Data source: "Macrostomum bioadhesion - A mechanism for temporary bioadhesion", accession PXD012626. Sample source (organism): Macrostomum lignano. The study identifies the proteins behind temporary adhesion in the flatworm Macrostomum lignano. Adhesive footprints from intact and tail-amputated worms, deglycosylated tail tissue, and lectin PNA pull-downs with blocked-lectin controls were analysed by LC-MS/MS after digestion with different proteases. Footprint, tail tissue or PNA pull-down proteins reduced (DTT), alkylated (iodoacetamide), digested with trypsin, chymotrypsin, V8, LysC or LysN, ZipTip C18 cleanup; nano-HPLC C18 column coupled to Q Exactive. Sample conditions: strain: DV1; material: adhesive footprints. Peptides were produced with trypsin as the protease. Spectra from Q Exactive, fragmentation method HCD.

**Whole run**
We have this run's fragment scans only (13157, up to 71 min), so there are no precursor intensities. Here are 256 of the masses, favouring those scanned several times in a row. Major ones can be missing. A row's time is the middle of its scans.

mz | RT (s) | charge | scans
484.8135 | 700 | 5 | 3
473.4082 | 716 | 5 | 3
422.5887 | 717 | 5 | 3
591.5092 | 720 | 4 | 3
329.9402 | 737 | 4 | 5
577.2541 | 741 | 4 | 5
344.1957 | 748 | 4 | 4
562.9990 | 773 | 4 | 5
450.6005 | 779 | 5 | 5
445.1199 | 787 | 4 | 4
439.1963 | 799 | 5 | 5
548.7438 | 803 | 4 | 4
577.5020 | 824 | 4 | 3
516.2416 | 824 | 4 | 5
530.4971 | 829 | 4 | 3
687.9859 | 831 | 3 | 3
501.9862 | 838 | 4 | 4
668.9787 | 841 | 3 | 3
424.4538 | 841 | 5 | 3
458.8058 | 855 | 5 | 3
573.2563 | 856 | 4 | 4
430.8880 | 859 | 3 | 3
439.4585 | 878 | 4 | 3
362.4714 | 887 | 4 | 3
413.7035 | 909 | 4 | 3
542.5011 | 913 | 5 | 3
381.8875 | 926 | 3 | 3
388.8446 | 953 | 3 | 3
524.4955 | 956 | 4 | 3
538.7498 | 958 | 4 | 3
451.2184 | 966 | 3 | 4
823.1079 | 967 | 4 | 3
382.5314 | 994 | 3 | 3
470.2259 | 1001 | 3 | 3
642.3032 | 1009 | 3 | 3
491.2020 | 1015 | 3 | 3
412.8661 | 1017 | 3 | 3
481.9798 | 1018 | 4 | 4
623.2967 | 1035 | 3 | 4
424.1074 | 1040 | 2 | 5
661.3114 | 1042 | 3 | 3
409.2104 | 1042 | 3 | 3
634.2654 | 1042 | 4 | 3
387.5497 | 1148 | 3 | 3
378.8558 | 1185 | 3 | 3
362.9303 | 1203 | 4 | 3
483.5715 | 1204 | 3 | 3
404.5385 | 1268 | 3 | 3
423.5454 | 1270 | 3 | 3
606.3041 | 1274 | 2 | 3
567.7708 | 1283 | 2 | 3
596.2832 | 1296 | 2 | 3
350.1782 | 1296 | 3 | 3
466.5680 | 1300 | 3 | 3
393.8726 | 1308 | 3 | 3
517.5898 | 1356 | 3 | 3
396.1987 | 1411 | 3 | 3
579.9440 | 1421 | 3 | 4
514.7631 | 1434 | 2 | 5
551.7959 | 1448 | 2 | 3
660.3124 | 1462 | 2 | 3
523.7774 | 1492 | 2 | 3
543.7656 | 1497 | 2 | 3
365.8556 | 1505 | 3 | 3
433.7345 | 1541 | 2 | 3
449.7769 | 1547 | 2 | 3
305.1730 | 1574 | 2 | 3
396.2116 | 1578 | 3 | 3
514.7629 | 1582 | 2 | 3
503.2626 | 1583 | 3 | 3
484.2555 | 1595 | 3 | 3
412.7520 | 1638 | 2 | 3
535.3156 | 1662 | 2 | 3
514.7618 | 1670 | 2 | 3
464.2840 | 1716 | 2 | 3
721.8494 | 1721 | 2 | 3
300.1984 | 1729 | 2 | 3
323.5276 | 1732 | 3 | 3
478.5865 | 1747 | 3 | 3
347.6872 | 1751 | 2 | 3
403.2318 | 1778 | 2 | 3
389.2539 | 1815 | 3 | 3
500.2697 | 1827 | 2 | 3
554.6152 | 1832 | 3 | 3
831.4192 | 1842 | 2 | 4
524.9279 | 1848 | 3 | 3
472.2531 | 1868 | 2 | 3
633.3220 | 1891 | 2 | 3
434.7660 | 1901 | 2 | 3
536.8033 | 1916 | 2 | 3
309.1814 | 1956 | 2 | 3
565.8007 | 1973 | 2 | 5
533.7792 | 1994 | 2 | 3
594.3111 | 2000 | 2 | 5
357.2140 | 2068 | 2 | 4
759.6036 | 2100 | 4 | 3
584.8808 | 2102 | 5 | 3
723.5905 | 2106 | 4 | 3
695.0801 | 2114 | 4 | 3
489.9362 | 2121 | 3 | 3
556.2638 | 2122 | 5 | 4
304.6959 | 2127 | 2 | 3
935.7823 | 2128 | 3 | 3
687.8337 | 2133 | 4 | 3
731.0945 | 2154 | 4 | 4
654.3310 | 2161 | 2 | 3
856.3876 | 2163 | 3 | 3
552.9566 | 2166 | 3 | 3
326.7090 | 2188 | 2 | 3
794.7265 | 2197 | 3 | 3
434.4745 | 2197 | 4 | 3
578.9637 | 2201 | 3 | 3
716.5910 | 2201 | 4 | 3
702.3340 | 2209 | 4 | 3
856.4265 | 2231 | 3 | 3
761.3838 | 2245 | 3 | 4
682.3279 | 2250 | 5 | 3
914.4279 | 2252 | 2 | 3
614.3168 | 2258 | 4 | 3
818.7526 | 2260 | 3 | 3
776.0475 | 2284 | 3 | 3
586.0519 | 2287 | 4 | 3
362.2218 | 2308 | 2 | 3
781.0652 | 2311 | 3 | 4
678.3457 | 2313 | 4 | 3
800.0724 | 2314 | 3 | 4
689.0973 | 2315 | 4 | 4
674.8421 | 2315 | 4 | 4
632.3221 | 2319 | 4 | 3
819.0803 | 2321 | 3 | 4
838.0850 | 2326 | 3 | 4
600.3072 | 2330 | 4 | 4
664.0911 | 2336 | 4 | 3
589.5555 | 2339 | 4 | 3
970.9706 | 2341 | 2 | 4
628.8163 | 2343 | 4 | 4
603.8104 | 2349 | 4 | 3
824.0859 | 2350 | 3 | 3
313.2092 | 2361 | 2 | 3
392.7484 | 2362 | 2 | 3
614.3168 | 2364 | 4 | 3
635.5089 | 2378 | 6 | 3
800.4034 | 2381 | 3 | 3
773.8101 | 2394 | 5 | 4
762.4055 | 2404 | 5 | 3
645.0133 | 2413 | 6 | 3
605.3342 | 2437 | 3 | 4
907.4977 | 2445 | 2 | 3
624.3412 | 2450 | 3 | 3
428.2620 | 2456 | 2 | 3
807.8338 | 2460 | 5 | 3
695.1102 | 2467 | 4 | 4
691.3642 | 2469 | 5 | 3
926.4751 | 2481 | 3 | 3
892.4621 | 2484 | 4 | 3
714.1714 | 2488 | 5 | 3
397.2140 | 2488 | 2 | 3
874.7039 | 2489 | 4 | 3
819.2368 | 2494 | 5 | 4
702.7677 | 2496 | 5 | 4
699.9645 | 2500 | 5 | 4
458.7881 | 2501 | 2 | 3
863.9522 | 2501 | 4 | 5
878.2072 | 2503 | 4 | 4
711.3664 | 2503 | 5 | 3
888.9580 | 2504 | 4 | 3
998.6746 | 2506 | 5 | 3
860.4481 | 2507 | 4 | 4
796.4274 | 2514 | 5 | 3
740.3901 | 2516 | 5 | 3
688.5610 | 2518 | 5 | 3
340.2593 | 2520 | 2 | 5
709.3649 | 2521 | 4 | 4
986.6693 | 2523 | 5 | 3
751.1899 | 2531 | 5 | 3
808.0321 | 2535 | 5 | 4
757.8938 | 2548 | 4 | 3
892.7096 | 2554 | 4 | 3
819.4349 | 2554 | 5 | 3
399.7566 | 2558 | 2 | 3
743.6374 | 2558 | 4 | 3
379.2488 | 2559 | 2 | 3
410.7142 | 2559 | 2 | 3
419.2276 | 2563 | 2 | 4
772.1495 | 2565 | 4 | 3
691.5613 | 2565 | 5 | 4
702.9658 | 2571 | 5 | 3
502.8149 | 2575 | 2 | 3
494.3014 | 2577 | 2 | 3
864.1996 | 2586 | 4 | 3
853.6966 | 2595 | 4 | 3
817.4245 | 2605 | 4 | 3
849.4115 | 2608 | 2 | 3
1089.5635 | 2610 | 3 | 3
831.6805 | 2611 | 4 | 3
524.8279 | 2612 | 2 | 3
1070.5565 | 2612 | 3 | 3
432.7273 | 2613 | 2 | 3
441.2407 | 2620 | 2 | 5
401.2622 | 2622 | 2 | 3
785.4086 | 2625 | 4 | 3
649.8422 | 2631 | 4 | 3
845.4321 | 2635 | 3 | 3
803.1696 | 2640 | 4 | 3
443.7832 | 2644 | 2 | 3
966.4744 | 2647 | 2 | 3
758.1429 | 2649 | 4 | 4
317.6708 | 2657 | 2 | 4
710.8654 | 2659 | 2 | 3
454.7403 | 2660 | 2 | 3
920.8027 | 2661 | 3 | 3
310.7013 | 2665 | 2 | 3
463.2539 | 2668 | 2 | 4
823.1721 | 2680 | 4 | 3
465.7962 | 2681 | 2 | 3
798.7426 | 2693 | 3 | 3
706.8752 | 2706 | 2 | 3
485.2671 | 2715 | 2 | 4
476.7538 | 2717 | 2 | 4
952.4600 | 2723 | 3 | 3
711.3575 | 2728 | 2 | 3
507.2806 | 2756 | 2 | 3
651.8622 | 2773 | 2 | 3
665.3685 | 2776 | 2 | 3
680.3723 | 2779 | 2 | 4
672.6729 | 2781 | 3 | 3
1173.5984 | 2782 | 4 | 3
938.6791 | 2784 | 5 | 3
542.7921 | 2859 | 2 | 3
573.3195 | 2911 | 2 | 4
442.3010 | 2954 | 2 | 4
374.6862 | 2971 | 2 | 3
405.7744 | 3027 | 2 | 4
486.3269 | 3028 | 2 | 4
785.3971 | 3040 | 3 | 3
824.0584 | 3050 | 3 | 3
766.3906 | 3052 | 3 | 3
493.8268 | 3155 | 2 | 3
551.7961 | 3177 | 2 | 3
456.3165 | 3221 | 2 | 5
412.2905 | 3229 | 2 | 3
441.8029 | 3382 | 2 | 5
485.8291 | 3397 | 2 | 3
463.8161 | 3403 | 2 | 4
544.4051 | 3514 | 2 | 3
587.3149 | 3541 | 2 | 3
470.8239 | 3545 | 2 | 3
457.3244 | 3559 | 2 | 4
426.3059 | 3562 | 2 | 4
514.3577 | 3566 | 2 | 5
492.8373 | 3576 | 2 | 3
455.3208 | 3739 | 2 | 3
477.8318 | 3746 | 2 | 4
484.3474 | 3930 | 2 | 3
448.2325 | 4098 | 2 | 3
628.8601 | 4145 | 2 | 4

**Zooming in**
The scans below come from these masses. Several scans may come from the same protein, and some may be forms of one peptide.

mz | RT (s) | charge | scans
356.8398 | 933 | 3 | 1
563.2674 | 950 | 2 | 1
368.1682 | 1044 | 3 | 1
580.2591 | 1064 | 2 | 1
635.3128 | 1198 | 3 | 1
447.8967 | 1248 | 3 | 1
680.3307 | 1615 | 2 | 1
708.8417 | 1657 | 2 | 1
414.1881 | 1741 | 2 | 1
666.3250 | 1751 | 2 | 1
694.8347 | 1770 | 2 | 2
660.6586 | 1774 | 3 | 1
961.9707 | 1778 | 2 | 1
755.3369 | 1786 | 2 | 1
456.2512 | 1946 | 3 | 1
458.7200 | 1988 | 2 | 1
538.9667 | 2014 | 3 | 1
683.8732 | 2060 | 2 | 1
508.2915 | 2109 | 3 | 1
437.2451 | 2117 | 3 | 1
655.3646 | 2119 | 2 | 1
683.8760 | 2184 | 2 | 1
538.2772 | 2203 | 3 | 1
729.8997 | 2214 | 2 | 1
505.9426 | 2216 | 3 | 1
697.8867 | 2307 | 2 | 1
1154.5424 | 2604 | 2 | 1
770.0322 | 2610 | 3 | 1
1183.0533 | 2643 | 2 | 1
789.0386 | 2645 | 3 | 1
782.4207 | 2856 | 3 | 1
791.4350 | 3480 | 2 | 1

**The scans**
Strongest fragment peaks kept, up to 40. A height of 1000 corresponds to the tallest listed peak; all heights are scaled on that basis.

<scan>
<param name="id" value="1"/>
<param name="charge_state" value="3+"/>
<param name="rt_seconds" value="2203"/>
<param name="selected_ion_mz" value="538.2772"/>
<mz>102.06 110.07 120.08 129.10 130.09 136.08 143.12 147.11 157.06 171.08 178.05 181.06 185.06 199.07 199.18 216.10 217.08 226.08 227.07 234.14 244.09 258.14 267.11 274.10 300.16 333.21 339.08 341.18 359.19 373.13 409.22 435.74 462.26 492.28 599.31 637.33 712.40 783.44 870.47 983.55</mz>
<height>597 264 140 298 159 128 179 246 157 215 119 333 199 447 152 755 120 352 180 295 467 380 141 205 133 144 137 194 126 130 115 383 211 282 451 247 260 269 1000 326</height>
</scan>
Proposed sequence: NEESGLISALHEVSK (almost certain)
Protein: VWFD domain-containing protein (A0A1I8GGF5)
Identified fragments: 102.06 immonium E, 110.07 immonium H, 129.10 y1-H2O, 130.09 y1-NH3, 147.11 y1, 199.07 int. ES-H2O, 216.10 a2, 217.08 int. ES, 226.08 b2-H2O, 227.07 b2-NH3, 234.14 y2, 244.09 b2, 258.14 int. SGL, 267.11 int. HE, 274.10 int. ESG, 300.16 y5^2+, 333.21 y3, 373.13 b3, 409.22 int. SALH, 435.74 y8^2+, 462.26 y4, 492.28 y9^2+, 599.31 y5, 712.40 y6, 783.44 y7, 870.47 y8, 983.55 y9

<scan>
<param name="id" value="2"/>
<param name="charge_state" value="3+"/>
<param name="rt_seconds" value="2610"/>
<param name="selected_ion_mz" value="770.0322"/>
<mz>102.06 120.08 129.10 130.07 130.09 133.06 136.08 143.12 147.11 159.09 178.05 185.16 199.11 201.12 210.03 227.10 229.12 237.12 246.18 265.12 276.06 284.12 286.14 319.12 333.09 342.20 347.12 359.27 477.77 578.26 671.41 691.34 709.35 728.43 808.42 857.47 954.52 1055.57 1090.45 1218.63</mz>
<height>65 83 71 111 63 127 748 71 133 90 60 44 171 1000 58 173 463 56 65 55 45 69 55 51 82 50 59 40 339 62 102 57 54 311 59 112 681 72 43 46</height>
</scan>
Proposed sequence: DILGDC[Carbamidomethyl]WTEYTPEGPNTLVK (almost certain)
Protein: VWFD domain-containing protein (A0A1I8GGF5)
Identified fragments: 102.06 immonium E, 129.10 y1-H2O, 130.09 y1-NH3, 136.08 immonium Y, 147.11 y1, 159.09 immonium W, 199.11 int. TP, 201.12 a2, 227.10 int. PE, 229.12 b2, 237.12 int. YT-CO, 246.18 y2, 265.12 int. YT, 276.06 int. DC[Carbamidomethyl], 284.12 int. PEG, 286.14 int. LGD, 319.12 int. C[Carbamidomethyl]W-CO, 333.09 int. GDC[Carbamidomethyl], 342.20 b3, 347.12 int. C[Carbamidomethyl]W, 359.27 y3, 477.77 y9^2+, 671.41 y6, 728.43 y7, 857.47 y8, 954.52 y9, 1055.57 y10, 1090.45 b9, 1218.63 y11

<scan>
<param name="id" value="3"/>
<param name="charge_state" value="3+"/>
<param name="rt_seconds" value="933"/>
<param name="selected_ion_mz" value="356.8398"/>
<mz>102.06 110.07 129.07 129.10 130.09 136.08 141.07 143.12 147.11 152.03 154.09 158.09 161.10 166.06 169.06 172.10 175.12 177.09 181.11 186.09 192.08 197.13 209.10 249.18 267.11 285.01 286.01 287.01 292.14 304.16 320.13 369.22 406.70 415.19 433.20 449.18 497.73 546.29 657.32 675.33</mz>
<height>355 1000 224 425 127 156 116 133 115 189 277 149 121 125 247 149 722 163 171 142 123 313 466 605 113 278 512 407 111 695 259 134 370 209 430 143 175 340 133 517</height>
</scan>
Proposed sequence: GQAHELEER (almost certain)
Protein: a variant or close relative of VWFD domain-containing protein (A0A1I8GGF5)
Identified fragments: 102.06 immonium E, 110.07 immonium H, 158.09 a2, 169.06 b2-NH3, 175.12 y1, 181.11 int. AH-CO, 186.09 b2, 209.10 int. AH, 267.11 int. HE, 304.16 y2, 406.70 y6^2+, 415.19 y3-H2O, 433.20 y3, 497.73 y8-NH3^2+, 546.29 y4, 657.32 y5-H2O, 675.33 y5

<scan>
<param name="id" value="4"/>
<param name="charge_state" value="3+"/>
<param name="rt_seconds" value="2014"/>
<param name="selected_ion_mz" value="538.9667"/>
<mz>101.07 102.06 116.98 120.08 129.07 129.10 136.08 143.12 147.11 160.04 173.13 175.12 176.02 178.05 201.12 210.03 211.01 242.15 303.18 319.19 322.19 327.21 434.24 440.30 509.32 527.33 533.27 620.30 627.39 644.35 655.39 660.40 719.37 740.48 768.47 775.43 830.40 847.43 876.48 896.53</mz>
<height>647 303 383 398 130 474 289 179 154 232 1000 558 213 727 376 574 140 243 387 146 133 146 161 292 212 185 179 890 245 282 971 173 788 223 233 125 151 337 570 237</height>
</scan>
Proposed sequence: RGLLSQLQVSTEQR (almost certain)
Protein: VWFD domain-containing protein (A0A1I8GGF5)
Identified fragments: 101.07 immonium Q, 102.06 immonium E, 173.13 int. LS-CO, 175.12 y1, 201.12 int. LS, 242.15 int. QL, 303.18 y2, 319.19 b6-H2O^2+, 327.21 b3, 440.30 b4, 509.32 b5-H2O, 527.33 b5, 533.27 y4, 620.30 y5, 627.39 a6, 655.39 b6, 719.37 y6, 740.48 a7, 768.47 b7, 830.40 y7-NH3, 847.43 y7, 896.53 b8

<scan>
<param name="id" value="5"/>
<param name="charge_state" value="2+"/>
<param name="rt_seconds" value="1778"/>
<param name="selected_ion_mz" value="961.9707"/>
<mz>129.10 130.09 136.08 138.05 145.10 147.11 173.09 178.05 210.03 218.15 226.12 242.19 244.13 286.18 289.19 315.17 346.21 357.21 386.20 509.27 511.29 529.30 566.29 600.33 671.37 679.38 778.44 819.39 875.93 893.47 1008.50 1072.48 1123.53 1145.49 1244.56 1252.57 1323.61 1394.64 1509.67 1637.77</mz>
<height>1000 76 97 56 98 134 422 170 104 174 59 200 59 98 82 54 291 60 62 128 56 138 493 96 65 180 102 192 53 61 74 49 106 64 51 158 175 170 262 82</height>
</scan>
Proposed sequence: TAIKDAAEDDDVIGYGAAK (almost certain)
Protein: a variant or close relative of VWFD domain-containing protein (A0A1I8GGF5)
Identified fragments: 129.10 y1-H2O, 130.09 y1-NH3, 136.08 immonium Y, 145.10 a2, 147.11 y1, 173.09 b2, 218.15 y2, 242.19 int. IK, 244.13 int. KD, 286.18 b3, 289.19 y3, 315.17 int. KDA, 346.21 y4, 357.21 int. IKD, 386.20 int. KDAA, 509.27 y5, 511.29 b5-H2O, 529.30 b5, 566.29 y6, 600.33 b6, 671.37 b7, 679.38 y7, 778.44 y8, 819.39 y16^2+, 875.93 y17^2+, 893.47 y9, 1008.50 y10, 1123.53 y11, 1145.49 b11, 1244.56 b12, 1252.57 y12, 1323.61 y13, 1394.64 y14, 1509.67 y15, 1637.77 y16

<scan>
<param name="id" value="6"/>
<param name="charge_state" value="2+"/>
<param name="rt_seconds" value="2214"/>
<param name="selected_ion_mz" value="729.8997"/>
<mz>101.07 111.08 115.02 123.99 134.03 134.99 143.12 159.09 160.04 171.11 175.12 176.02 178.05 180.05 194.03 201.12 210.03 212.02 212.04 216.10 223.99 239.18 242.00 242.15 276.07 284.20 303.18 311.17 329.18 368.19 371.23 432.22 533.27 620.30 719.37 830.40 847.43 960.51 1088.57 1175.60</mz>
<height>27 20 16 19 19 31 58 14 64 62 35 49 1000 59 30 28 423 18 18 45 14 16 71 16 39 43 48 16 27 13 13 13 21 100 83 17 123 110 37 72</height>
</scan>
Relative to scan 4, the neutral mass is about 156.09 Da lighter. The peaks in common include scan 4's y1, y2, y4, y5, y6 and y7. Moved by the same mass: that scan's b4 to 284.20 (b3 here), b5 to 371.23 (b4 here).
Proposed sequence: GLLSQLQVSTEQR (almost certain)
Protein: VWFD domain-containing protein (A0A1I8GGF5)
Identified fragments: 101.07 immonium Q, 143.12 a2, 171.11 b2, 175.12 y1, 284.20 b3, 303.18 y2, 311.17 int. LSQ-H2O, 329.18 int. LSQ, 371.23 b4, 432.22 y3, 533.27 y4, 620.30 y5, 719.37 y6, 830.40 y7-NH3, 847.43 y7, 960.51 y8, 1088.57 y9, 1175.60 y10

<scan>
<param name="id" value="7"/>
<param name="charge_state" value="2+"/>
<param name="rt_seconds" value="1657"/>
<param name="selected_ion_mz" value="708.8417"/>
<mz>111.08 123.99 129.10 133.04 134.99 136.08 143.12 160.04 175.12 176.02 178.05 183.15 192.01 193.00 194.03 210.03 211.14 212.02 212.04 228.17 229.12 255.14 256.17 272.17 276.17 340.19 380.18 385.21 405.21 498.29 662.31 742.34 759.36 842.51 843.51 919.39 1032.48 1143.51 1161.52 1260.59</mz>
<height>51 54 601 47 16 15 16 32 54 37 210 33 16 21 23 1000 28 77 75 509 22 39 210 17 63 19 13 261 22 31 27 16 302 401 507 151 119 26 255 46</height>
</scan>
Proposed sequence: [Carbamidomethyl]-VVELC[Carbamidomethyl]PGAEETR (highly likely)
Protein: VWFD domain-containing protein (A0A1I8GGF5)
Identified fragments: 129.10 a1, 133.04 immonium C(cam), 175.12 y1, 228.17 a2, 229.12 int. VE, 256.17 b2, 276.17 y2, 380.18 y7^2+, 385.21 b3, 405.21 y3, 498.29 b4, 662.31 y6, 742.34 y7-NH3, 759.36 y7, 919.39 y8, 1032.48 y9, 1143.51 y10-H2O, 1161.52 y10, 1260.59 y11

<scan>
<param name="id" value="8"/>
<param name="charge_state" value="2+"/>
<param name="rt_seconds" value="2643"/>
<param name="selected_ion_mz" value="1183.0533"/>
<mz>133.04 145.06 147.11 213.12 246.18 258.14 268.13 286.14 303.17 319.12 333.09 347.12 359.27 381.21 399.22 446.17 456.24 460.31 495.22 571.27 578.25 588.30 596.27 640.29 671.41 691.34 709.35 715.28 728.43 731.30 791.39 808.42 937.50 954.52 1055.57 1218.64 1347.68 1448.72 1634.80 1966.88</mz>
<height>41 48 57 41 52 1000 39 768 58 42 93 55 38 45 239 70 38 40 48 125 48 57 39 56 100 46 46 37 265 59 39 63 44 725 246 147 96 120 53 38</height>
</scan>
Compared with scan 2, this peptide measures about 57.02 Da heavier. Shared peaks include scan 2's y1, y2, y3, y6, y7, y9, y10 and y11. Moved by the same mass: that scan's b2 to 286.14, b3 to 399.22.
Proposed sequence: [Carbamidomethyl]-DILGDC[Carbamidomethyl]WTEYTPEGPNTLVK (more likely than not); D[Carbamidomethyl]ILGDC[Carbamidomethyl]WTEYTPEGPNTLVK (less likely)
The fragments leave the site open.
Protein: VWFD domain-containing protein (A0A1I8GGF5), if the peptide is right
Identified fragments, assuming the first: 133.04 immonium C(cam), 145.06 a1, 147.11 y1, 246.18 y2, 258.14 a2, 268.13 b2-H2O, 286.14 b2, 319.12 int. C[Carbamidomethyl]W-CO, 333.09 int. GDC[Carbamidomethyl], 347.12 int. C[Carbamidomethyl]W, 359.27 y3, 381.21 b3-H2O, 399.22 b3, 446.17 int. LGDC[Carbamidomethyl], 456.24 b4, 460.31 y4, 495.22 int. PEGPN, 571.27 b5, 596.27 int. PEGPNT, 671.41 y6, 728.43 y7, 731.30 b6, 937.50 y9-NH3, 954.52 y9, 1055.57 y10, 1218.64 y11, 1347.68 y12, 1448.72 y13, 1634.80 y14, 1966.88 y17

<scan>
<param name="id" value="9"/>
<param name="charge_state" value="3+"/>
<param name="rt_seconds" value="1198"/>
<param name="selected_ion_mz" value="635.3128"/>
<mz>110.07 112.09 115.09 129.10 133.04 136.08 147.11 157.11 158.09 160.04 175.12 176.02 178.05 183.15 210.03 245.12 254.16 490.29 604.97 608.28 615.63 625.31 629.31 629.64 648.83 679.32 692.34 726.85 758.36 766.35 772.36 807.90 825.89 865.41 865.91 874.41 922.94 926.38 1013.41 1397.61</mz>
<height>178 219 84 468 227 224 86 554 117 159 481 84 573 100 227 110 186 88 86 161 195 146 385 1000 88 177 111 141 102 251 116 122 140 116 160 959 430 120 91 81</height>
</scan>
Proposed sequence: RPPRPLSSSC[Carbamidomethyl]SASC[Carbamidomethyl]VSR (almost certain)
Protein: VWFD domain-containing protein (A0A1I8GGF5)
Identified fragments: 112.09 immonium R-NH3, 133.04 immonium C(cam), 157.11 y1-H2O, 158.09 y1-NH3, 175.12 y1, 245.12 y2-NH3, 254.16 b2, 490.29 b4-NH3, 608.28 y5, 629.31 precursor-H2O^3+, 629.64 precursor-NH3^3+, 648.83 b12^2+, 679.32 y6, 692.34 b13^2+, 766.35 y7, 772.36 b14^2+, 825.89 y15^2+, 865.41 b16^2+, 865.91 y16-NH3^2+, 874.41 y16^2+, 926.38 y8, 1013.41 y9, 1397.61 y13

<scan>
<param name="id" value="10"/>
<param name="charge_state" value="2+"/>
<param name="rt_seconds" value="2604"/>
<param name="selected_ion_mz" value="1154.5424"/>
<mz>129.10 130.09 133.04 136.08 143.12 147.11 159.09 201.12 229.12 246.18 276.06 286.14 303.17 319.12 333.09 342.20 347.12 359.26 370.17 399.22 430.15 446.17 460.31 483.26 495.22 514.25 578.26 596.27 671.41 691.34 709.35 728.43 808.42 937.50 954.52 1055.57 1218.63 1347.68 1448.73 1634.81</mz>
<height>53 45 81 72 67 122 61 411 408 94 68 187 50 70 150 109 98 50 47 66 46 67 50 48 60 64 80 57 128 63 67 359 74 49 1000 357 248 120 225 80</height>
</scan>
Same neutral mass as scan 2, in a different charge state and at about the same time. Shared peaks include scan 2's y1, y2, y3, y6, y7, y9, y10 and y11.
Proposed sequence: DILGDC[Carbamidomethyl]WTEYTPEGPNTLVK (almost certain)
Protein: VWFD domain-containing protein (A0A1I8GGF5)
Identified fragments: 129.10 y1-H2O, 130.09 y1-NH3, 133.04 immonium C(cam), 136.08 immonium Y, 147.11 y1, 159.09 immonium W, 201.12 a2, 229.12 b2, 246.18 y2, 276.06 int. DC[Carbamidomethyl], 286.14 int. LGD, 319.12 int. C[Carbamidomethyl]W-CO, 333.09 int. GDC[Carbamidomethyl], 342.20 b3, 347.12 int. C[Carbamidomethyl]W, 359.26 y3, 370.17 int. GPNT, 399.22 b4, 446.17 int. LGDC[Carbamidomethyl], 460.31 y4, 495.22 int. PEGPN, 514.25 b5, 596.27 int. PEGPNT, 671.41 y6, 728.43 y7, 937.50 y9-NH3, 954.52 y9, 1055.57 y10, 1218.63 y11, 1347.68 y12, 1448.73 y13, 1634.81 y14

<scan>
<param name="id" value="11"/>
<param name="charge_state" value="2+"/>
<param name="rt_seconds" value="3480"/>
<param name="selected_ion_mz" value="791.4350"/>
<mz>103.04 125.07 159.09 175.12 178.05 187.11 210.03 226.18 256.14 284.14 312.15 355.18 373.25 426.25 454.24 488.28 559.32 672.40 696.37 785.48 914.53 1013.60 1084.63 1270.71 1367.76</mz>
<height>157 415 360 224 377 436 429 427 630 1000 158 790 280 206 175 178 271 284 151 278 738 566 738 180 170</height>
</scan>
Proposed sequence: DVPWAVELLADVVR (almost certain)
Protein: Mitochondrial processing peptidase beta subunit (A0A1I8IEM8)
Identified fragments: 159.09 immonium W, 175.12 y1, 187.11 a2, 256.14 int. PW-CO, 284.14 int. PW, 312.15 b3, 355.18 int. PWA, 373.25 y3, 454.24 int. VPWA, 488.28 y4, 559.32 y5, 672.40 y6, 696.37 int. PWAVEL, 785.48 y7, 914.53 y8, 1013.60 y9, 1084.63 y10, 1270.71 y11, 1367.76 y12

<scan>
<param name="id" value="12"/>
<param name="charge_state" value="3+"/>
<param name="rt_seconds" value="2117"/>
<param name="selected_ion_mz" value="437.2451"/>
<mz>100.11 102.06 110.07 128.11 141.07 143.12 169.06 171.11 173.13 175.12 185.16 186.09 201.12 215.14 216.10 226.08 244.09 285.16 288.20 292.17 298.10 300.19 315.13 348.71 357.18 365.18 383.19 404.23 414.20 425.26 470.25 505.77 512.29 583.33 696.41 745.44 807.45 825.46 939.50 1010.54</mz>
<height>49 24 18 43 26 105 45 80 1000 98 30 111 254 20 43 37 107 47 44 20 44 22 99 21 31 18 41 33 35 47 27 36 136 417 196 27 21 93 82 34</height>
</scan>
Proposed sequence: SLVANEIASHLR (almost certain)
Protein: a variant or close relative of VWFD domain-containing protein (A0A1I8GGF5)
Identified fragments: 102.06 immonium E, 110.07 immonium H, 143.12 int. VA-CO, 171.11 int. VA, 173.13 a2, 175.12 y1, 186.09 int. AN, 201.12 b2, 216.10 int. NE-CO, 226.08 int. NE-H2O, 244.09 int. NE, 285.16 int. VAN, 288.20 y2, 292.17 y5^2+, 300.19 b3, 315.13 int. ANE, 348.71 y6^2+, 357.18 int. NEI, 404.23 y7-H2O^2+, 414.20 int. VANE, 425.26 y3, 470.25 y8^2+, 505.77 y9^2+, 512.29 y4, 583.33 y5, 696.41 y6, 807.45 y7-H2O, 825.46 y7, 939.50 y8, 1010.54 y9

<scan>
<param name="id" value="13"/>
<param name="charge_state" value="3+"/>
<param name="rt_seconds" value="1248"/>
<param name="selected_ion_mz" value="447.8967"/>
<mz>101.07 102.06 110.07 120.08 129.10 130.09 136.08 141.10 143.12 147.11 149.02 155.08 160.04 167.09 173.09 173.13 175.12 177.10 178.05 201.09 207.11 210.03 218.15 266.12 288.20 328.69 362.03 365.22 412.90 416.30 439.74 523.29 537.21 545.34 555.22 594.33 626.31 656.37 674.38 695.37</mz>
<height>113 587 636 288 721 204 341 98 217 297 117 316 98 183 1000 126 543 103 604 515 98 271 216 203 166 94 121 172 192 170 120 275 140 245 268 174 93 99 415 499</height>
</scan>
Proposed sequence: HQSDSIEEKIR (almost certain)
Protein: VWFD domain-containing protein (A0A1I8GGF5)
Identified fragments: 101.07 immonium Q, 102.06 immonium E, 110.07 immonium H, 175.12 y1, 266.12 b2, 288.20 y2, 328.69 y5-H2O^2+, 416.30 y3, 537.21 b5-H2O, 545.34 y4, 555.22 b5, 656.37 y5-H2O, 674.38 y5
Looks chimeric with: AETASAFAK, 2+, precursor 448.23. Ions: 147.11 y1, 201.09 b2, 218.15 y2, 365.22 y3, 523.29 y5, 594.33 y6, 695.37 y7

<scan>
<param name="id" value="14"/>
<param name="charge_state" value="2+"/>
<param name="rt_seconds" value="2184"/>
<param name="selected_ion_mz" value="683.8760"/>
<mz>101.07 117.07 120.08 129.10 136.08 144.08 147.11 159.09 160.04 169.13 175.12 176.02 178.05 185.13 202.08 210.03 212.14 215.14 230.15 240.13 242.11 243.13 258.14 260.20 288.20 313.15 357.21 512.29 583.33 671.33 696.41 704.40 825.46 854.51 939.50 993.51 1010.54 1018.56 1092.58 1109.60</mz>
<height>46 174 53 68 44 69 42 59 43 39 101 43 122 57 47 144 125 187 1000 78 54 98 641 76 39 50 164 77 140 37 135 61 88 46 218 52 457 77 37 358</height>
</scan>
Relative to scan 12, the neutral mass is about 57.02 Da heavier. Recurring here: scan 12's y1, y2, y4, y5, y6, y7, y8 and y9. Moved by the same mass: that scan's b2 to 258.14, b3 to 357.21.
Proposed sequence: [Carbamidomethyl]-SLVANEIASHLR (about even)
Protein: a variant or close relative of VWFD domain-containing protein (A0A1I8GGF5), if the peptide is right
Identified fragments: 117.07 a1, 175.12 y1, 185.13 int. IA, 215.14 int. EI-CO, 230.15 a2, 240.13 b2-H2O, 243.13 int. EI, 258.14 b2, 288.20 y2, 357.21 b3, 512.29 y4, 583.33 y5, 671.33 b6, 696.41 y6, 825.46 y7, 939.50 y8, 993.51 y9-NH3, 1010.54 y9, 1092.58 y10-NH3, 1109.60 y10

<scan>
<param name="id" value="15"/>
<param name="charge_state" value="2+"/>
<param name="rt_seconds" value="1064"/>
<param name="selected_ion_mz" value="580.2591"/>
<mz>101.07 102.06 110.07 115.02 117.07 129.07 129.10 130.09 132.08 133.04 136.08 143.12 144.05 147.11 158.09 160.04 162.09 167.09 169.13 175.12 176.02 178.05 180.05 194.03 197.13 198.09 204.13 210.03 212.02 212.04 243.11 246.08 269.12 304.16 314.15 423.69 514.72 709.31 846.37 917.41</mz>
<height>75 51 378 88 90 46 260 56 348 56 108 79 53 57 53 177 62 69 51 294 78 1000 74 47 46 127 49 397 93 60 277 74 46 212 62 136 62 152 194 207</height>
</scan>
Proposed sequence: [Carbamidomethyl]-GQAHEFEER (more likely than not)
Protein: VWFD domain-containing protein (A0A1I8GGF5), if the peptide is right
Identified fragments: 101.07 immonium Q, 102.06 immonium E, 110.07 immonium H, 158.09 y1-NH3, 175.12 y1, 243.11 b2, 304.16 y2, 314.15 b3, 423.69 y6^2+, 514.72 y8-NH3^2+, 709.31 y5, 846.37 y6, 917.41 y7

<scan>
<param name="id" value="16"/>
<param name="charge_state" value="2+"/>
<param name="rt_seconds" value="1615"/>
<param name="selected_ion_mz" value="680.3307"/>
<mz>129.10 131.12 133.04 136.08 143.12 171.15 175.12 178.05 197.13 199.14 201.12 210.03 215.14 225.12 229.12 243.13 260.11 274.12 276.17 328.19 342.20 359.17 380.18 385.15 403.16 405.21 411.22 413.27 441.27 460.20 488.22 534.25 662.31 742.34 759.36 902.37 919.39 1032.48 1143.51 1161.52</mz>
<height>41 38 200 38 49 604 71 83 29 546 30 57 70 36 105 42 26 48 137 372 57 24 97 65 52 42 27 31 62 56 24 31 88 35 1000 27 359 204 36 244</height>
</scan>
Against scan 7, the neutral mass is about 57.02 Da lighter. Shared peaks include scan 7's y2, y3, y6, y7, y7^2+, y8, y9 and y10. Moved by the same mass: scan 7's b2 to 199.14, b3 to 328.19, b4 to 441.27.
Proposed sequence: VVELC[Carbamidomethyl]PGAEETR (almost certain)
Protein: VWFD domain-containing protein (A0A1I8GGF5)
Identified fragments: 133.04 immonium C(cam), 171.15 a2, 175.12 y1, 199.14 b2, 201.12 int. VE-CO, 215.14 int. EL-CO, 225.12 int. EL-H2O, 229.12 int. VE, 243.13 int. EL, 274.12 int. LC[Carbamidomethyl], 276.17 y2, 328.19 b3, 342.20 int. VEL, 380.18 y7^2+, 385.15 int. ELC[Carbamidomethyl]-H2O, 403.16 int. ELC[Carbamidomethyl], 405.21 y3, 413.27 a4, 441.27 b4, 460.20 y8^2+, 534.25 y4, 662.31 y6, 742.34 y7-NH3, 759.36 y7, 902.37 y8-NH3, 919.39 y8, 1032.48 y9, 1143.51 y10-H2O, 1161.52 y10

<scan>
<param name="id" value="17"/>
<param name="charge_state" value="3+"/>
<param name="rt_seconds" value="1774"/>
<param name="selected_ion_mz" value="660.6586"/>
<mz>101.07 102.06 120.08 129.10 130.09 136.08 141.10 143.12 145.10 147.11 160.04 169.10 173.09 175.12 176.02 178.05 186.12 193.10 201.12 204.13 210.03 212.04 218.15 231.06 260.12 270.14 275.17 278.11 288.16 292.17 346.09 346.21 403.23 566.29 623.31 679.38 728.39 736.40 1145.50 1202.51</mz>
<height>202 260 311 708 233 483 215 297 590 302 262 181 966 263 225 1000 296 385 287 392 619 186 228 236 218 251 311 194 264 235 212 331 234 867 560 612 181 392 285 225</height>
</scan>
Proposed sequence: TAIK[Carbamidomethyl]DAAEDDDVIGYGAAK (less likely); TAIKD[Carbamidomethyl]AAEDDDVIGYGAAK (less likely)
The fragments leave the site open.
Protein: a variant or close relative of VWFD domain-containing protein (A0A1I8GGF5), if the peptide is right
Identified fragments, assuming the first: 102.06 immonium E, 129.10 y1-H2O, 130.09 y1-NH3, 136.08 immonium Y, 145.10 y3^2+, 147.11 y1, 173.09 b2, 201.12 y2-NH3, 218.15 y2, 278.11 int. GYG, 346.09 int. DDD, 346.21 y4, 566.29 y6, 679.38 y7, 728.39 b7, 1202.51 b11

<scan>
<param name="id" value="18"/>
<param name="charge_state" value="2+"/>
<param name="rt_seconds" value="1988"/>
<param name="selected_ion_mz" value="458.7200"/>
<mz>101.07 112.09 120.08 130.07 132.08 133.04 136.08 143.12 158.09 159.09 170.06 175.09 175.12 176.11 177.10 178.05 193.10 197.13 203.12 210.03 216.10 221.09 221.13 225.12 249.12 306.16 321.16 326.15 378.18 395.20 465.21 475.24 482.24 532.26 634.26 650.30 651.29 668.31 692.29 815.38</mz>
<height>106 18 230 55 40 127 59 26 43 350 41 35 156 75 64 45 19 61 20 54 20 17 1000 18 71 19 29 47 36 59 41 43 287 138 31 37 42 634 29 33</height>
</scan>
Proposed sequence: TFWSGYR (almost certain)
Protein: VWFD domain-containing protein (A0A1I8GGF5)
Identified fragments: 112.09 immonium R-NH3, 120.08 immonium F, 136.08 immonium Y, 158.09 y1-NH3, 159.09 immonium W, 175.12 y1, 193.10 int. GY-CO, 221.09 int. GY, 221.13 a2, 249.12 b2, 321.16 y2-NH3, 326.15 y5-NH3^2+, 378.18 y3-NH3, 395.20 y3, 465.21 y4-NH3, 482.24 y4, 650.30 y5-H2O, 651.29 y5-NH3, 668.31 y5, 815.38 y6

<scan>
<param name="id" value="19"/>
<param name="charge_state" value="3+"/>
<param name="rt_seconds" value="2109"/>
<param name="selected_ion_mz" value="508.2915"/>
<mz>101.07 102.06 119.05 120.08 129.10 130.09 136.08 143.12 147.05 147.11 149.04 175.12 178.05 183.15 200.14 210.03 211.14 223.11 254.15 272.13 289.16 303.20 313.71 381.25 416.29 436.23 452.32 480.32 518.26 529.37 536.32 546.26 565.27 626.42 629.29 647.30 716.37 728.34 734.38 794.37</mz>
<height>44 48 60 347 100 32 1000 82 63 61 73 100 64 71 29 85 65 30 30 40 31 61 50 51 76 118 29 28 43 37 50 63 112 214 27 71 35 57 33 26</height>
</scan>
Proposed sequence: KLNYQSYPLLGVK (almost certain)
Protein: VWFD domain-containing protein (A0A1I8GGF5)
Identified fragments: 101.07 immonium Q, 129.10 y1-H2O, 130.09 y1-NH3, 136.08 immonium Y, 147.11 y1, 183.15 int. PL-CO, 211.14 int. PL, 303.20 y3, 313.71 y6^2+, 381.25 int. PLLG, 416.29 y4, 480.32 int. PLLGV, 529.37 y5, 626.42 y6, 716.37 b6-H2O, 734.38 b6

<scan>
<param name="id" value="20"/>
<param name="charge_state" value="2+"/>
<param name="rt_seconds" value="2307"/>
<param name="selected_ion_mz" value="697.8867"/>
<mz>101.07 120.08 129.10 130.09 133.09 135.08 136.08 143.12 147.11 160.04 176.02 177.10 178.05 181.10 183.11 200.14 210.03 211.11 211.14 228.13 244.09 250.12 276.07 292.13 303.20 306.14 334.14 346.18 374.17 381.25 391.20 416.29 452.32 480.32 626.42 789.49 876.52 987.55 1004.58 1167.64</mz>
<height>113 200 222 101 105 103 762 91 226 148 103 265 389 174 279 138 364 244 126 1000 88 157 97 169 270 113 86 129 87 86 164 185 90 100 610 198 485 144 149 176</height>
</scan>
Against scan 19, this peptide measures about 128.09 Da lighter. Recurring here: scan 19's y1, y3, y4 and y6.
Proposed sequence: LNYQSYPLLGVK (almost certain)
Protein: VWFD domain-containing protein (A0A1I8GGF5)
Identified fragments: 101.07 immonium Q, 129.10 y1-H2O, 130.09 y1-NH3, 136.08 immonium Y, 147.11 y1, 200.14 a2, 211.11 b2-NH3, 211.14 int. PL, 228.13 b2, 292.13 int. YQ, 303.20 y3, 374.17 b3-NH3, 381.25 int. PLLG, 391.20 b3, 416.29 y4, 480.32 int. PLLGV, 626.42 y6, 789.49 y7, 876.52 y8, 987.55 y9-NH3, 1004.58 y9, 1167.64 y10

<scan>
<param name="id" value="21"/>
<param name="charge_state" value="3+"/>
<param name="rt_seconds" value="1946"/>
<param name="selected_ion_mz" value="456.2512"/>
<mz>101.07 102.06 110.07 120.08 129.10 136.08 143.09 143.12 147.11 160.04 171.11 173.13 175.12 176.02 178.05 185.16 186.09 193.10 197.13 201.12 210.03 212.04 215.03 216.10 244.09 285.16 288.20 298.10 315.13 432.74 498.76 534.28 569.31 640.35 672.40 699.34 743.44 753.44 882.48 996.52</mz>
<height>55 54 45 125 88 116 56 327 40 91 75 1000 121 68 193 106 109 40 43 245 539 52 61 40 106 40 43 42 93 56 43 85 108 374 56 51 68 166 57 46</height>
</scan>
Relative to scan 12, this peptide measures about 57.02 Da heavier. Shared peaks include that scan's b2, y1 and y2. Moved by the same mass: that scan's y4 to 569.31, y5 to 640.35, y6 to 753.44, y7 to 882.48, y8 to 996.52.
Proposed sequence: SLVANEIASH[Carbamidomethyl]LR (more likely than not)
Protein: a variant or close relative of VWFD domain-containing protein (A0A1I8GGF5), if the peptide is right
Identified fragments: 102.06 immonium E, 110.07 immonium H, 143.12 int. VA-CO, 171.11 int. VA, 173.13 a2, 175.12 y1, 186.09 int. AN, 201.12 b2, 216.10 int. NE-CO, 244.09 int. NE, 285.16 int. VAN, 288.20 y2, 315.13 int. ANE, 432.74 y7-H2O^2+, 498.76 y8^2+, 534.28 y9^2+, 569.31 y4, 640.35 y5, 753.44 y6, 882.48 y7, 996.52 y8

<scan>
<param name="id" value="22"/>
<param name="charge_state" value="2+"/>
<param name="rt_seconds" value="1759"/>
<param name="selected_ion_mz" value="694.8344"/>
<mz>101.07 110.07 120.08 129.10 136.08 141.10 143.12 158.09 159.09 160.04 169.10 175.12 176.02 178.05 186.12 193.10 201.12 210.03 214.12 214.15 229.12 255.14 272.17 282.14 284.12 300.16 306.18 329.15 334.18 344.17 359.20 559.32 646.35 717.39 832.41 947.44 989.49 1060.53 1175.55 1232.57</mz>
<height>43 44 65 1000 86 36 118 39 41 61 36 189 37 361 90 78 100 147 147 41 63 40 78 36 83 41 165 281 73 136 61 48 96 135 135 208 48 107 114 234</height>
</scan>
Proposed sequence: [Carbamidomethyl]-VGDLDDASSLSPR (highly likely)
Protein: VWFD domain-containing protein (A0A1I8GGF5)
Identified fragments: 129.10 a1, 158.09 y1-NH3, 175.12 y1, 186.12 a2, 201.12 int. SL, 214.12 b2, 229.12 int. DL, 255.14 y2-NH3, 272.17 y2, 329.15 b3, 359.20 y3, 559.32 y5, 646.35 y6, 717.39 y7, 832.41 y8, 947.44 y9, 1060.53 y10, 1175.55 y11, 1232.57 y12

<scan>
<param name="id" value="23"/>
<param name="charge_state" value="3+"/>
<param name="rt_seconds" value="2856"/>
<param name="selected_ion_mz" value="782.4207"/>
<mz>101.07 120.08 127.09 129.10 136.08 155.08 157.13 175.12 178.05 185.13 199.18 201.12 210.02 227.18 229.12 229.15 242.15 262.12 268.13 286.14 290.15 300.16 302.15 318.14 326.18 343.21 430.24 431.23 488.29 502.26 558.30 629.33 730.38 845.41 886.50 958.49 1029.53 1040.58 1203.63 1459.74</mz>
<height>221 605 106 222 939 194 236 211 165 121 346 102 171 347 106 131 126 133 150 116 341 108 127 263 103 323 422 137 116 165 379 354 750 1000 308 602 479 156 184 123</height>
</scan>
Proposed sequence: LLFNPSTLPGYLAIDTAQSPAR (almost certain)
Protein: EGF-like domain-containing protein (A0A1I8G6C6)
Identified fragments: 101.07 immonium Q, 120.08 immonium F, 127.09 int. PG-CO, 136.08 immonium Y, 155.08 int. PG, 157.13 int. LA-CO, 175.12 y1, 185.13 int. LA, 199.18 a2, 201.12 int. ID-CO, 227.18 b2, 229.12 int. ID, 262.12 int. FN, 268.13 int. PST-H2O, 286.14 int. PST, 300.16 int. AID, 318.14 int. PGY, 326.18 y3-NH3, 343.21 y3, 430.24 y4, 431.23 int. LPGY, 488.29 b4, 502.26 int. PGYLA, 558.30 y5, 629.33 y6, 730.38 y7, 845.41 y8, 886.50 b8, 958.49 y9, 1029.53 y10, 1040.58 b10, 1203.63 b11, 1459.74 y14

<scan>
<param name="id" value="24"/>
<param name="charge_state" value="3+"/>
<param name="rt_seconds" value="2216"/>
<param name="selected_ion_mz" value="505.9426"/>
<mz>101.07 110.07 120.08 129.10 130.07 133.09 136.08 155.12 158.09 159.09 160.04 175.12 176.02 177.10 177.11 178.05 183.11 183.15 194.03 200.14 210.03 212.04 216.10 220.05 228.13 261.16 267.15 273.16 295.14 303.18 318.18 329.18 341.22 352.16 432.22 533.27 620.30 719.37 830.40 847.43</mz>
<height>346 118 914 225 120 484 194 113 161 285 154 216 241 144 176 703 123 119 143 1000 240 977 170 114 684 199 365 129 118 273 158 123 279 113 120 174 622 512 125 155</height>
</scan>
Against scan 6, the neutral mass is about 57.02 Da heavier. The peaks in common include that scan's y1, y2, y3, y4, y5, y6 and y7. Shifted by that mass: that scan's b2 to 228.13, b3 to 341.22.
Proposed sequence: [Carbamidomethyl]-GLLSQLQVSTEQR (more likely than not)
Protein: VWFD domain-containing protein (A0A1I8GGF5), if the peptide is right
Identified fragments: 101.07 immonium Q, 158.09 y1-NH3, 175.12 y1, 200.14 a2, 228.13 b2, 303.18 y2, 329.18 int. LSQ, 341.22 b3, 432.22 y3, 533.27 y4, 620.30 y5, 719.37 y6, 830.40 y7-NH3, 847.43 y7

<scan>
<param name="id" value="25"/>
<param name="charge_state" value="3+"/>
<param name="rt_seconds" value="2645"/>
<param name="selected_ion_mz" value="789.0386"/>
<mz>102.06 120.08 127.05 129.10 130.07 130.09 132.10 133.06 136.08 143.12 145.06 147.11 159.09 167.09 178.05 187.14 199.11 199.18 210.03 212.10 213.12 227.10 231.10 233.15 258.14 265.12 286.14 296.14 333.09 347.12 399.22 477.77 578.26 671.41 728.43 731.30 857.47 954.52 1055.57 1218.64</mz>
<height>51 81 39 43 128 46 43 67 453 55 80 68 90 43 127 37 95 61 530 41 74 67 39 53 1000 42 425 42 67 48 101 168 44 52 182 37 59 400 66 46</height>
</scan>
Relative to scan 2, the neutral mass is about 57.02 Da heavier. Recurring here: scan 2's y1, y6, y7, y8, y9, y9^2+, y10 and y11. Moved by the same mass: scan 2's b2 to 286.14, b3 to 399.22.
Proposed sequence: [Carbamidomethyl]-DILGDC[Carbamidomethyl]WTEYTPEGPNTLVK (more likely than not); D[Carbamidomethyl]ILGDC[Carbamidomethyl]WTEYTPEGPNTLVK (less likely)
The fragments leave the site open.
Protein: VWFD domain-containing protein (A0A1I8GGF5), if the peptide is right
Identified fragments, assuming the first: 102.06 immonium E, 129.10 y1-H2O, 130.09 y1-NH3, 136.08 immonium Y, 145.06 a1, 147.11 y1, 159.09 immonium W, 199.11 int. TP, 212.10 int. PN, 227.10 int. PE, 231.10 int. TE, 258.14 a2, 265.12 int. YT, 286.14 b2, 333.09 int. GDC[Carbamidomethyl], 347.12 int. C[Carbamidomethyl]W, 399.22 b3, 477.77 y9^2+, 671.41 y6, 728.43 y7, 731.30 b6, 857.47 y8, 954.52 y9, 1055.57 y10, 1218.64 y11

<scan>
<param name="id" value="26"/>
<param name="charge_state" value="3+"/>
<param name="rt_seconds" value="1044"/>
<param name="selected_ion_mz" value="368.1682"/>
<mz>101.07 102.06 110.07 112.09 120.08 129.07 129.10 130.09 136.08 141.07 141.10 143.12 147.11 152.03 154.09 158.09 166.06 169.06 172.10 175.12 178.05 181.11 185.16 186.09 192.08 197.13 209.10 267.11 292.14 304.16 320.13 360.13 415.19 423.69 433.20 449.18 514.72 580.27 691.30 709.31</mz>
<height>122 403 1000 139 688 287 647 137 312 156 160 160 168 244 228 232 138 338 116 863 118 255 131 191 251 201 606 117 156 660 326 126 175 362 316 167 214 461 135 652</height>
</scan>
Proposed sequence: GQAHEFEER (almost certain)
Protein: VWFD domain-containing protein (A0A1I8GGF5)
Identified fragments: 101.07 immonium Q, 102.06 immonium E, 110.07 immonium H, 112.09 immonium R-NH3, 120.08 immonium F, 158.09 a2, 169.06 b2-NH3, 175.12 y1, 181.11 int. AH-CO, 186.09 b2, 209.10 int. AH, 267.11 int. HE, 304.16 y2, 415.19 y3-H2O, 423.69 y6^2+, 433.20 y3, 514.72 y8-NH3^2+, 580.27 y4, 691.30 y5-H2O, 709.31 y5

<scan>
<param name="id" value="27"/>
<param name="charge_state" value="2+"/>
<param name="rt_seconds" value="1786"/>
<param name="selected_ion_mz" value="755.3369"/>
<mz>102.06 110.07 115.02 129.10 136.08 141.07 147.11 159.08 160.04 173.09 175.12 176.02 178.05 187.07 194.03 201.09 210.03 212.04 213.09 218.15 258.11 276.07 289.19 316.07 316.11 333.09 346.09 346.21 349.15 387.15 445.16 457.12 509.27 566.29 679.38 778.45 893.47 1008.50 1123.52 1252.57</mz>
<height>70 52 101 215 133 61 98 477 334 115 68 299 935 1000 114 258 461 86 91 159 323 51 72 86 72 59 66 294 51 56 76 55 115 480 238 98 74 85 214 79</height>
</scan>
Against scan 5, this peptide measures about 413.27 Da lighter. Recurring here: scan 5's y5, y6, y7, y8, y9, y10, y11 and y12. Moved by the same mass: that scan's b6 to 187.07 (b2 here), b7 to 258.11 (b3 here).
Proposed sequence: DAAEDDDVIGYGAAK (almost certain)
Protein: a variant or close relative of VWFD domain-containing protein (A0A1I8GGF5)
Identified fragments: 102.06 immonium E, 129.10 y1-H2O, 136.08 immonium Y, 147.11 y1, 159.08 a2, 173.09 int. AE-CO, 187.07 b2, 201.09 int. AE, 218.15 y2, 258.11 b3, 289.19 y3, 316.11 int. AED, 346.09 int. DDD, 346.21 y4, 349.15 int. GYGA, 387.15 b4, 445.16 int. DDDV, 509.27 y5, 566.29 y6, 679.38 y7, 778.45 y8, 893.47 y9, 1008.50 y10, 1123.52 y11, 1252.57 y12

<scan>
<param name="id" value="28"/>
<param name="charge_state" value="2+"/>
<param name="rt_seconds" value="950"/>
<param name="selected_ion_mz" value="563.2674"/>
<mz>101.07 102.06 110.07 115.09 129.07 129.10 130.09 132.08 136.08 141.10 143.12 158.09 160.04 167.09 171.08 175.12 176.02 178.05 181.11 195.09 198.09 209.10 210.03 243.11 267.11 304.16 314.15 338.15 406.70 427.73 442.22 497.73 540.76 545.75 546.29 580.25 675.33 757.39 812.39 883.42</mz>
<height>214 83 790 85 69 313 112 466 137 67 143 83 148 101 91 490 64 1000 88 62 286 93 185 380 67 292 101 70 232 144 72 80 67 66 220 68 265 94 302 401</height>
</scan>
Against scan 3, this peptide measures about 57.02 Da heavier. Shared peaks include that scan's y1, y2, y4, y5 and y6^2+. Moved by the same mass: that scan's b2 to 243.11.
Proposed sequence: [Carbamidomethyl]-GQAHELEER (more likely than not)
Protein: a variant or close relative of VWFD domain-containing protein (A0A1I8GGF5), if the peptide is right
Identified fragments: 101.07 immonium Q, 102.06 immonium E, 110.07 immonium H, 158.09 y1-NH3, 175.12 y1, 181.11 int. AH-CO, 209.10 int. AH, 243.11 b2, 267.11 int. HE, 304.16 y2, 314.15 b3, 338.15 int. AHE, 406.70 y6^2+, 442.22 y7^2+, 497.73 y8-NH3^2+, 546.29 y4, 580.25 b5, 675.33 y5, 812.39 y6, 883.42 y7

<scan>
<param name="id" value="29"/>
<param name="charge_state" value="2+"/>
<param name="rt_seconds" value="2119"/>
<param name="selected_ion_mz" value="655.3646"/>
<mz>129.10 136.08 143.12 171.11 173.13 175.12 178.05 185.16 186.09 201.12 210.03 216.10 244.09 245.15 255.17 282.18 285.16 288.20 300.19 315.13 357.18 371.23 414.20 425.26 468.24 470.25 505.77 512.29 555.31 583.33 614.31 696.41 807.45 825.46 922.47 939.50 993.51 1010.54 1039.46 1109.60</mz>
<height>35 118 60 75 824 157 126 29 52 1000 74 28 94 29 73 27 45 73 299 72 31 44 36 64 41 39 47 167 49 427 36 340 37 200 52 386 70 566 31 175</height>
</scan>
The same neutral mass as scan 12, in a different charge state and at about the same time. The peaks in common include that scan's y4, y5, y6, y7, y8, y8^2+, y9 and y9^2+.
Proposed sequence: SLVANEIASHLR (almost certain)
Protein: a variant or close relative of VWFD domain-containing protein (A0A1I8GGF5)
Identified fragments: 143.12 int. VA-CO, 171.11 int. VA, 173.13 a2, 175.12 y1, 186.09 int. AN, 201.12 b2, 216.10 int. NE-CO, 244.09 int. NE, 282.18 b3-H2O, 285.16 int. VAN, 288.20 y2, 300.19 b3, 315.13 int. ANE, 357.18 int. NEI, 371.23 b4, 414.20 int. VANE, 425.26 y3, 468.24 b5-NH3, 470.25 y8^2+, 505.77 y9^2+, 512.29 y4, 555.31 y10^2+, 583.33 y5, 614.31 b6, 696.41 y6, 807.45 y7-H2O, 825.46 y7, 922.47 y8-NH3, 939.50 y8, 993.51 y9-NH3, 1010.54 y9, 1109.60 y10

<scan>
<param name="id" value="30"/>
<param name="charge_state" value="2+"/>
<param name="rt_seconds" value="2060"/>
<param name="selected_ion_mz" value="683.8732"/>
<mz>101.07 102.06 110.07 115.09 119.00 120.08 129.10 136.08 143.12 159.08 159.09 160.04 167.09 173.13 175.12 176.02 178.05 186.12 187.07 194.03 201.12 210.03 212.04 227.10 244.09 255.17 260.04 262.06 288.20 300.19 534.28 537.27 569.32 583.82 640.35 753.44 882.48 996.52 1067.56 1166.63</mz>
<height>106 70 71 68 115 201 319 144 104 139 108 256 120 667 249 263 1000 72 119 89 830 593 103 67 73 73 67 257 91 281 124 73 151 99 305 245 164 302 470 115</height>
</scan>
Compared with scan 29, this peptide measures about 57.02 Da heavier. Recurring here: that scan's b2, b3, y1 and y2. Moved by the same mass: that scan's y4 to 569.32, y5 to 640.35, y6 to 753.44, y7 to 882.48, y8 to 996.52.
Proposed sequence: SLVANEIASH[Carbamidomethyl]LR (more likely than not)
Protein: a variant or close relative of VWFD domain-containing protein (A0A1I8GGF5), if the peptide is right
Identified fragments: 102.06 immonium E, 110.07 immonium H, 159.08 int. AS, 173.13 a2, 175.12 y1, 201.12 b2, 244.09 int. NE, 288.20 y2, 300.19 b3, 534.28 y9^2+, 569.32 y4, 583.82 y10^2+, 640.35 y5, 753.44 y6, 882.48 y7, 996.52 y8, 1067.56 y9, 1166.63 y10

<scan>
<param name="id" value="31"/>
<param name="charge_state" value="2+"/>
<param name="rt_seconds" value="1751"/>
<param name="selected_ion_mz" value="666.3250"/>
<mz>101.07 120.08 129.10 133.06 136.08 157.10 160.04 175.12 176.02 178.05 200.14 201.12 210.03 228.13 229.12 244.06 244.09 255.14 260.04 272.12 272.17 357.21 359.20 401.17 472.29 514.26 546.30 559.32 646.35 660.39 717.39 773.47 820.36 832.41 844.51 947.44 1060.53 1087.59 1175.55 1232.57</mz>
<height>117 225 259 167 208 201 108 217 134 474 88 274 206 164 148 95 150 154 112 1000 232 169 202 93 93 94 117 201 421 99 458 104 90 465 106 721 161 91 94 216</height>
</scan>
Relative to scan 22, this peptide measures about 57.02 Da lighter. The peaks in common include that scan's y5, y6, y7, y8, y9, y10, y11 and y12. Shifted by that mass: that scan's b2 to 157.10, b3 to 272.12.
Proposed sequence: VGDLDDASSLSPR (almost certain)
Protein: VWFD domain-containing protein (A0A1I8GGF5)
Identified fragments: 129.10 a2, 157.10 b2, 175.12 y1, 201.12 int. SL, 229.12 int. DL, 255.14 y2-NH3, 272.12 b3, 272.17 y2, 359.20 y3, 401.17 int. GDLD, 472.29 y4, 559.32 y5, 646.35 y6, 717.39 y7, 832.41 y8, 947.44 y9, 1060.53 y10, 1175.55 y11, 1232.57 y12

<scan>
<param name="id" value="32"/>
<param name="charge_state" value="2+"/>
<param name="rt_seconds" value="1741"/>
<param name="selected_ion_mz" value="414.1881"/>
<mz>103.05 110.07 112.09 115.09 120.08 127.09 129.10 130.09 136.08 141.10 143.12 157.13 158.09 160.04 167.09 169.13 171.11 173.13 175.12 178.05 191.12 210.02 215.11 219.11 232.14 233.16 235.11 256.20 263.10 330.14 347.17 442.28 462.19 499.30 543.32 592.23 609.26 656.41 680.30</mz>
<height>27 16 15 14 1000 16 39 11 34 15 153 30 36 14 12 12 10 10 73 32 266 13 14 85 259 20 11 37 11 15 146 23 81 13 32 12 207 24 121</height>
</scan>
Proposed sequence: FAFDN[Deamidated]GR (almost certain)
Protein: VWFD domain-containing protein (A0A1I8GGF5)
Identified fragments: 112.09 immonium R-NH3, 120.08 immonium F, 158.09 y1-NH3, 175.12 y1, 191.12 a2, 215.11 y2-NH3, 219.11 b2, 232.14 y2, 235.11 int. FD-CO, 263.10 int. FD, 330.14 y3-NH3, 347.17 y3, 462.19 y4, 592.23 y5-NH3, 609.26 y5, 680.30 y6

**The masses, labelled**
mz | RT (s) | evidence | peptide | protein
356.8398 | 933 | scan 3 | GQAHELEER | a variant or close relative of VWFD domain-containing protein (A0A1I8GGF5)
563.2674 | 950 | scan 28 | [Carbamidomethyl]-GQAHELEER (uncertain) | a variant or close relative of VWFD domain-containing protein (A0A1I8GGF5), if the peptide is right
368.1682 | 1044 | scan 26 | GQAHEFEER | VWFD domain-containing protein (A0A1I8GGF5)
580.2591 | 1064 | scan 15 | [Carbamidomethyl]-GQAHEFEER (uncertain) | VWFD domain-containing protein (A0A1I8GGF5), if the peptide is right
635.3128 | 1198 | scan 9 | RPPRPLSSSC[Carbamidomethyl]SASC[Carbamidomethyl]VSR | VWFD domain-containing protein (A0A1I8GGF5)
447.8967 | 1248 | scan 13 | HQSDSIEEKIR | VWFD domain-containing protein (A0A1I8GGF5)
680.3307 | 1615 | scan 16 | VVELC[Carbamidomethyl]PGAEETR | VWFD domain-containing protein (A0A1I8GGF5)
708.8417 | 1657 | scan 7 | [Carbamidomethyl]-VVELC[Carbamidomethyl]PGAEETR | VWFD domain-containing protein (A0A1I8GGF5)
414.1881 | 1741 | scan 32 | FAFDN[Deamidated]GR | VWFD domain-containing protein (A0A1I8GGF5)
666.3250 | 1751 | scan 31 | VGDLDDASSLSPR | VWFD domain-containing protein (A0A1I8GGF5)
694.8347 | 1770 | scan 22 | [Carbamidomethyl]-VGDLDDASSLSPR | VWFD domain-containing protein (A0A1I8GGF5)
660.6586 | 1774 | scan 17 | TAIK[Carbamidomethyl]DAAEDDDVIGYGAAK (only a guess) | a variant or close relative of VWFD domain-containing protein (A0A1I8GGF5), if the peptide is right
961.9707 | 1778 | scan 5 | TAIKDAAEDDDVIGYGAAK | a variant or close relative of VWFD domain-containing protein (A0A1I8GGF5)
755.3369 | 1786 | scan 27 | DAAEDDDVIGYGAAK | a variant or close relative of VWFD domain-containing protein (A0A1I8GGF5)
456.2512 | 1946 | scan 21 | SLVANEIASH[Carbamidomethyl]LR (uncertain) | a variant or close relative of VWFD domain-containing protein (A0A1I8GGF5), if the peptide is right
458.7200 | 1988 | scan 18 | TFWSGYR | VWFD domain-containing protein (A0A1I8GGF5)
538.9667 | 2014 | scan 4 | RGLLSQLQVSTEQR | VWFD domain-containing protein (A0A1I8GGF5)
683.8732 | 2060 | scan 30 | SLVANEIASH[Carbamidomethyl]LR (uncertain) | a variant or close relative of VWFD domain-containing protein (A0A1I8GGF5), if the peptide is right
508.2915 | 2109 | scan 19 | KLNYQSYPLLGVK | VWFD domain-containing protein (A0A1I8GGF5)
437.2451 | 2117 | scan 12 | SLVANEIASHLR | a variant or close relative of VWFD domain-containing protein (A0A1I8GGF5)
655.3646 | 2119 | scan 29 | SLVANEIASHLR | a variant or close relative of VWFD domain-containing protein (A0A1I8GGF5)
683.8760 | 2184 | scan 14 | [Carbamidomethyl]-SLVANEIASHLR (uncertain) | a variant or close relative of VWFD domain-containing protein (A0A1I8GGF5), if the peptide is right
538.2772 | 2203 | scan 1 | NEESGLISALHEVSK | VWFD domain-containing protein (A0A1I8GGF5)
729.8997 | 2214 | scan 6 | GLLSQLQVSTEQR | VWFD domain-containing protein (A0A1I8GGF5)
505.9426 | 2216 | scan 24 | [Carbamidomethyl]-GLLSQLQVSTEQR (uncertain) | VWFD domain-containing protein (A0A1I8GGF5), if the peptide is right
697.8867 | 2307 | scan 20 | LNYQSYPLLGVK | VWFD domain-containing protein (A0A1I8GGF5)
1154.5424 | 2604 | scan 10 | DILGDC[Carbamidomethyl]WTEYTPEGPNTLVK | VWFD domain-containing protein (A0A1I8GGF5)
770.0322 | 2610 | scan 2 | DILGDC[Carbamidomethyl]WTEYTPEGPNTLVK | VWFD domain-containing protein (A0A1I8GGF5)
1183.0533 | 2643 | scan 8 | [Carbamidomethyl]-DILGDC[Carbamidomethyl]WTEYTPEGPNTLVK (uncertain) | VWFD domain-containing protein (A0A1I8GGF5), if the peptide is right
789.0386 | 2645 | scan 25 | [Carbamidomethyl]-DILGDC[Carbamidomethyl]WTEYTPEGPNTLVK (uncertain) | VWFD domain-containing protein (A0A1I8GGF5), if the peptide is right
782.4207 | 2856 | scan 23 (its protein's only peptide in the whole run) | LLFNPSTLPGYLAIDTAQSPAR | EGF-like domain-containing protein (A0A1I8G6C6) (rests on one peptide)
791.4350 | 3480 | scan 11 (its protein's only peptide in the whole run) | DVPWAVELLADVVR | Mitochondrial processing peptidase beta subunit (A0A1I8IEM8) (rests on one peptide)

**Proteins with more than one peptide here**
- Scans 1, 2, 3, 4, 5, 6, 7, 9, 10, 12, 13, 16, 18, 19, 20, 22, 26, 27, 29, 31 and 32: 17 peptides of VWFD domain-containing protein (A0A1I8GGF5) or of its close relatives. Scans 8, 14, 15, 17, 21, 24, 25, 28 and 30 may belong here too.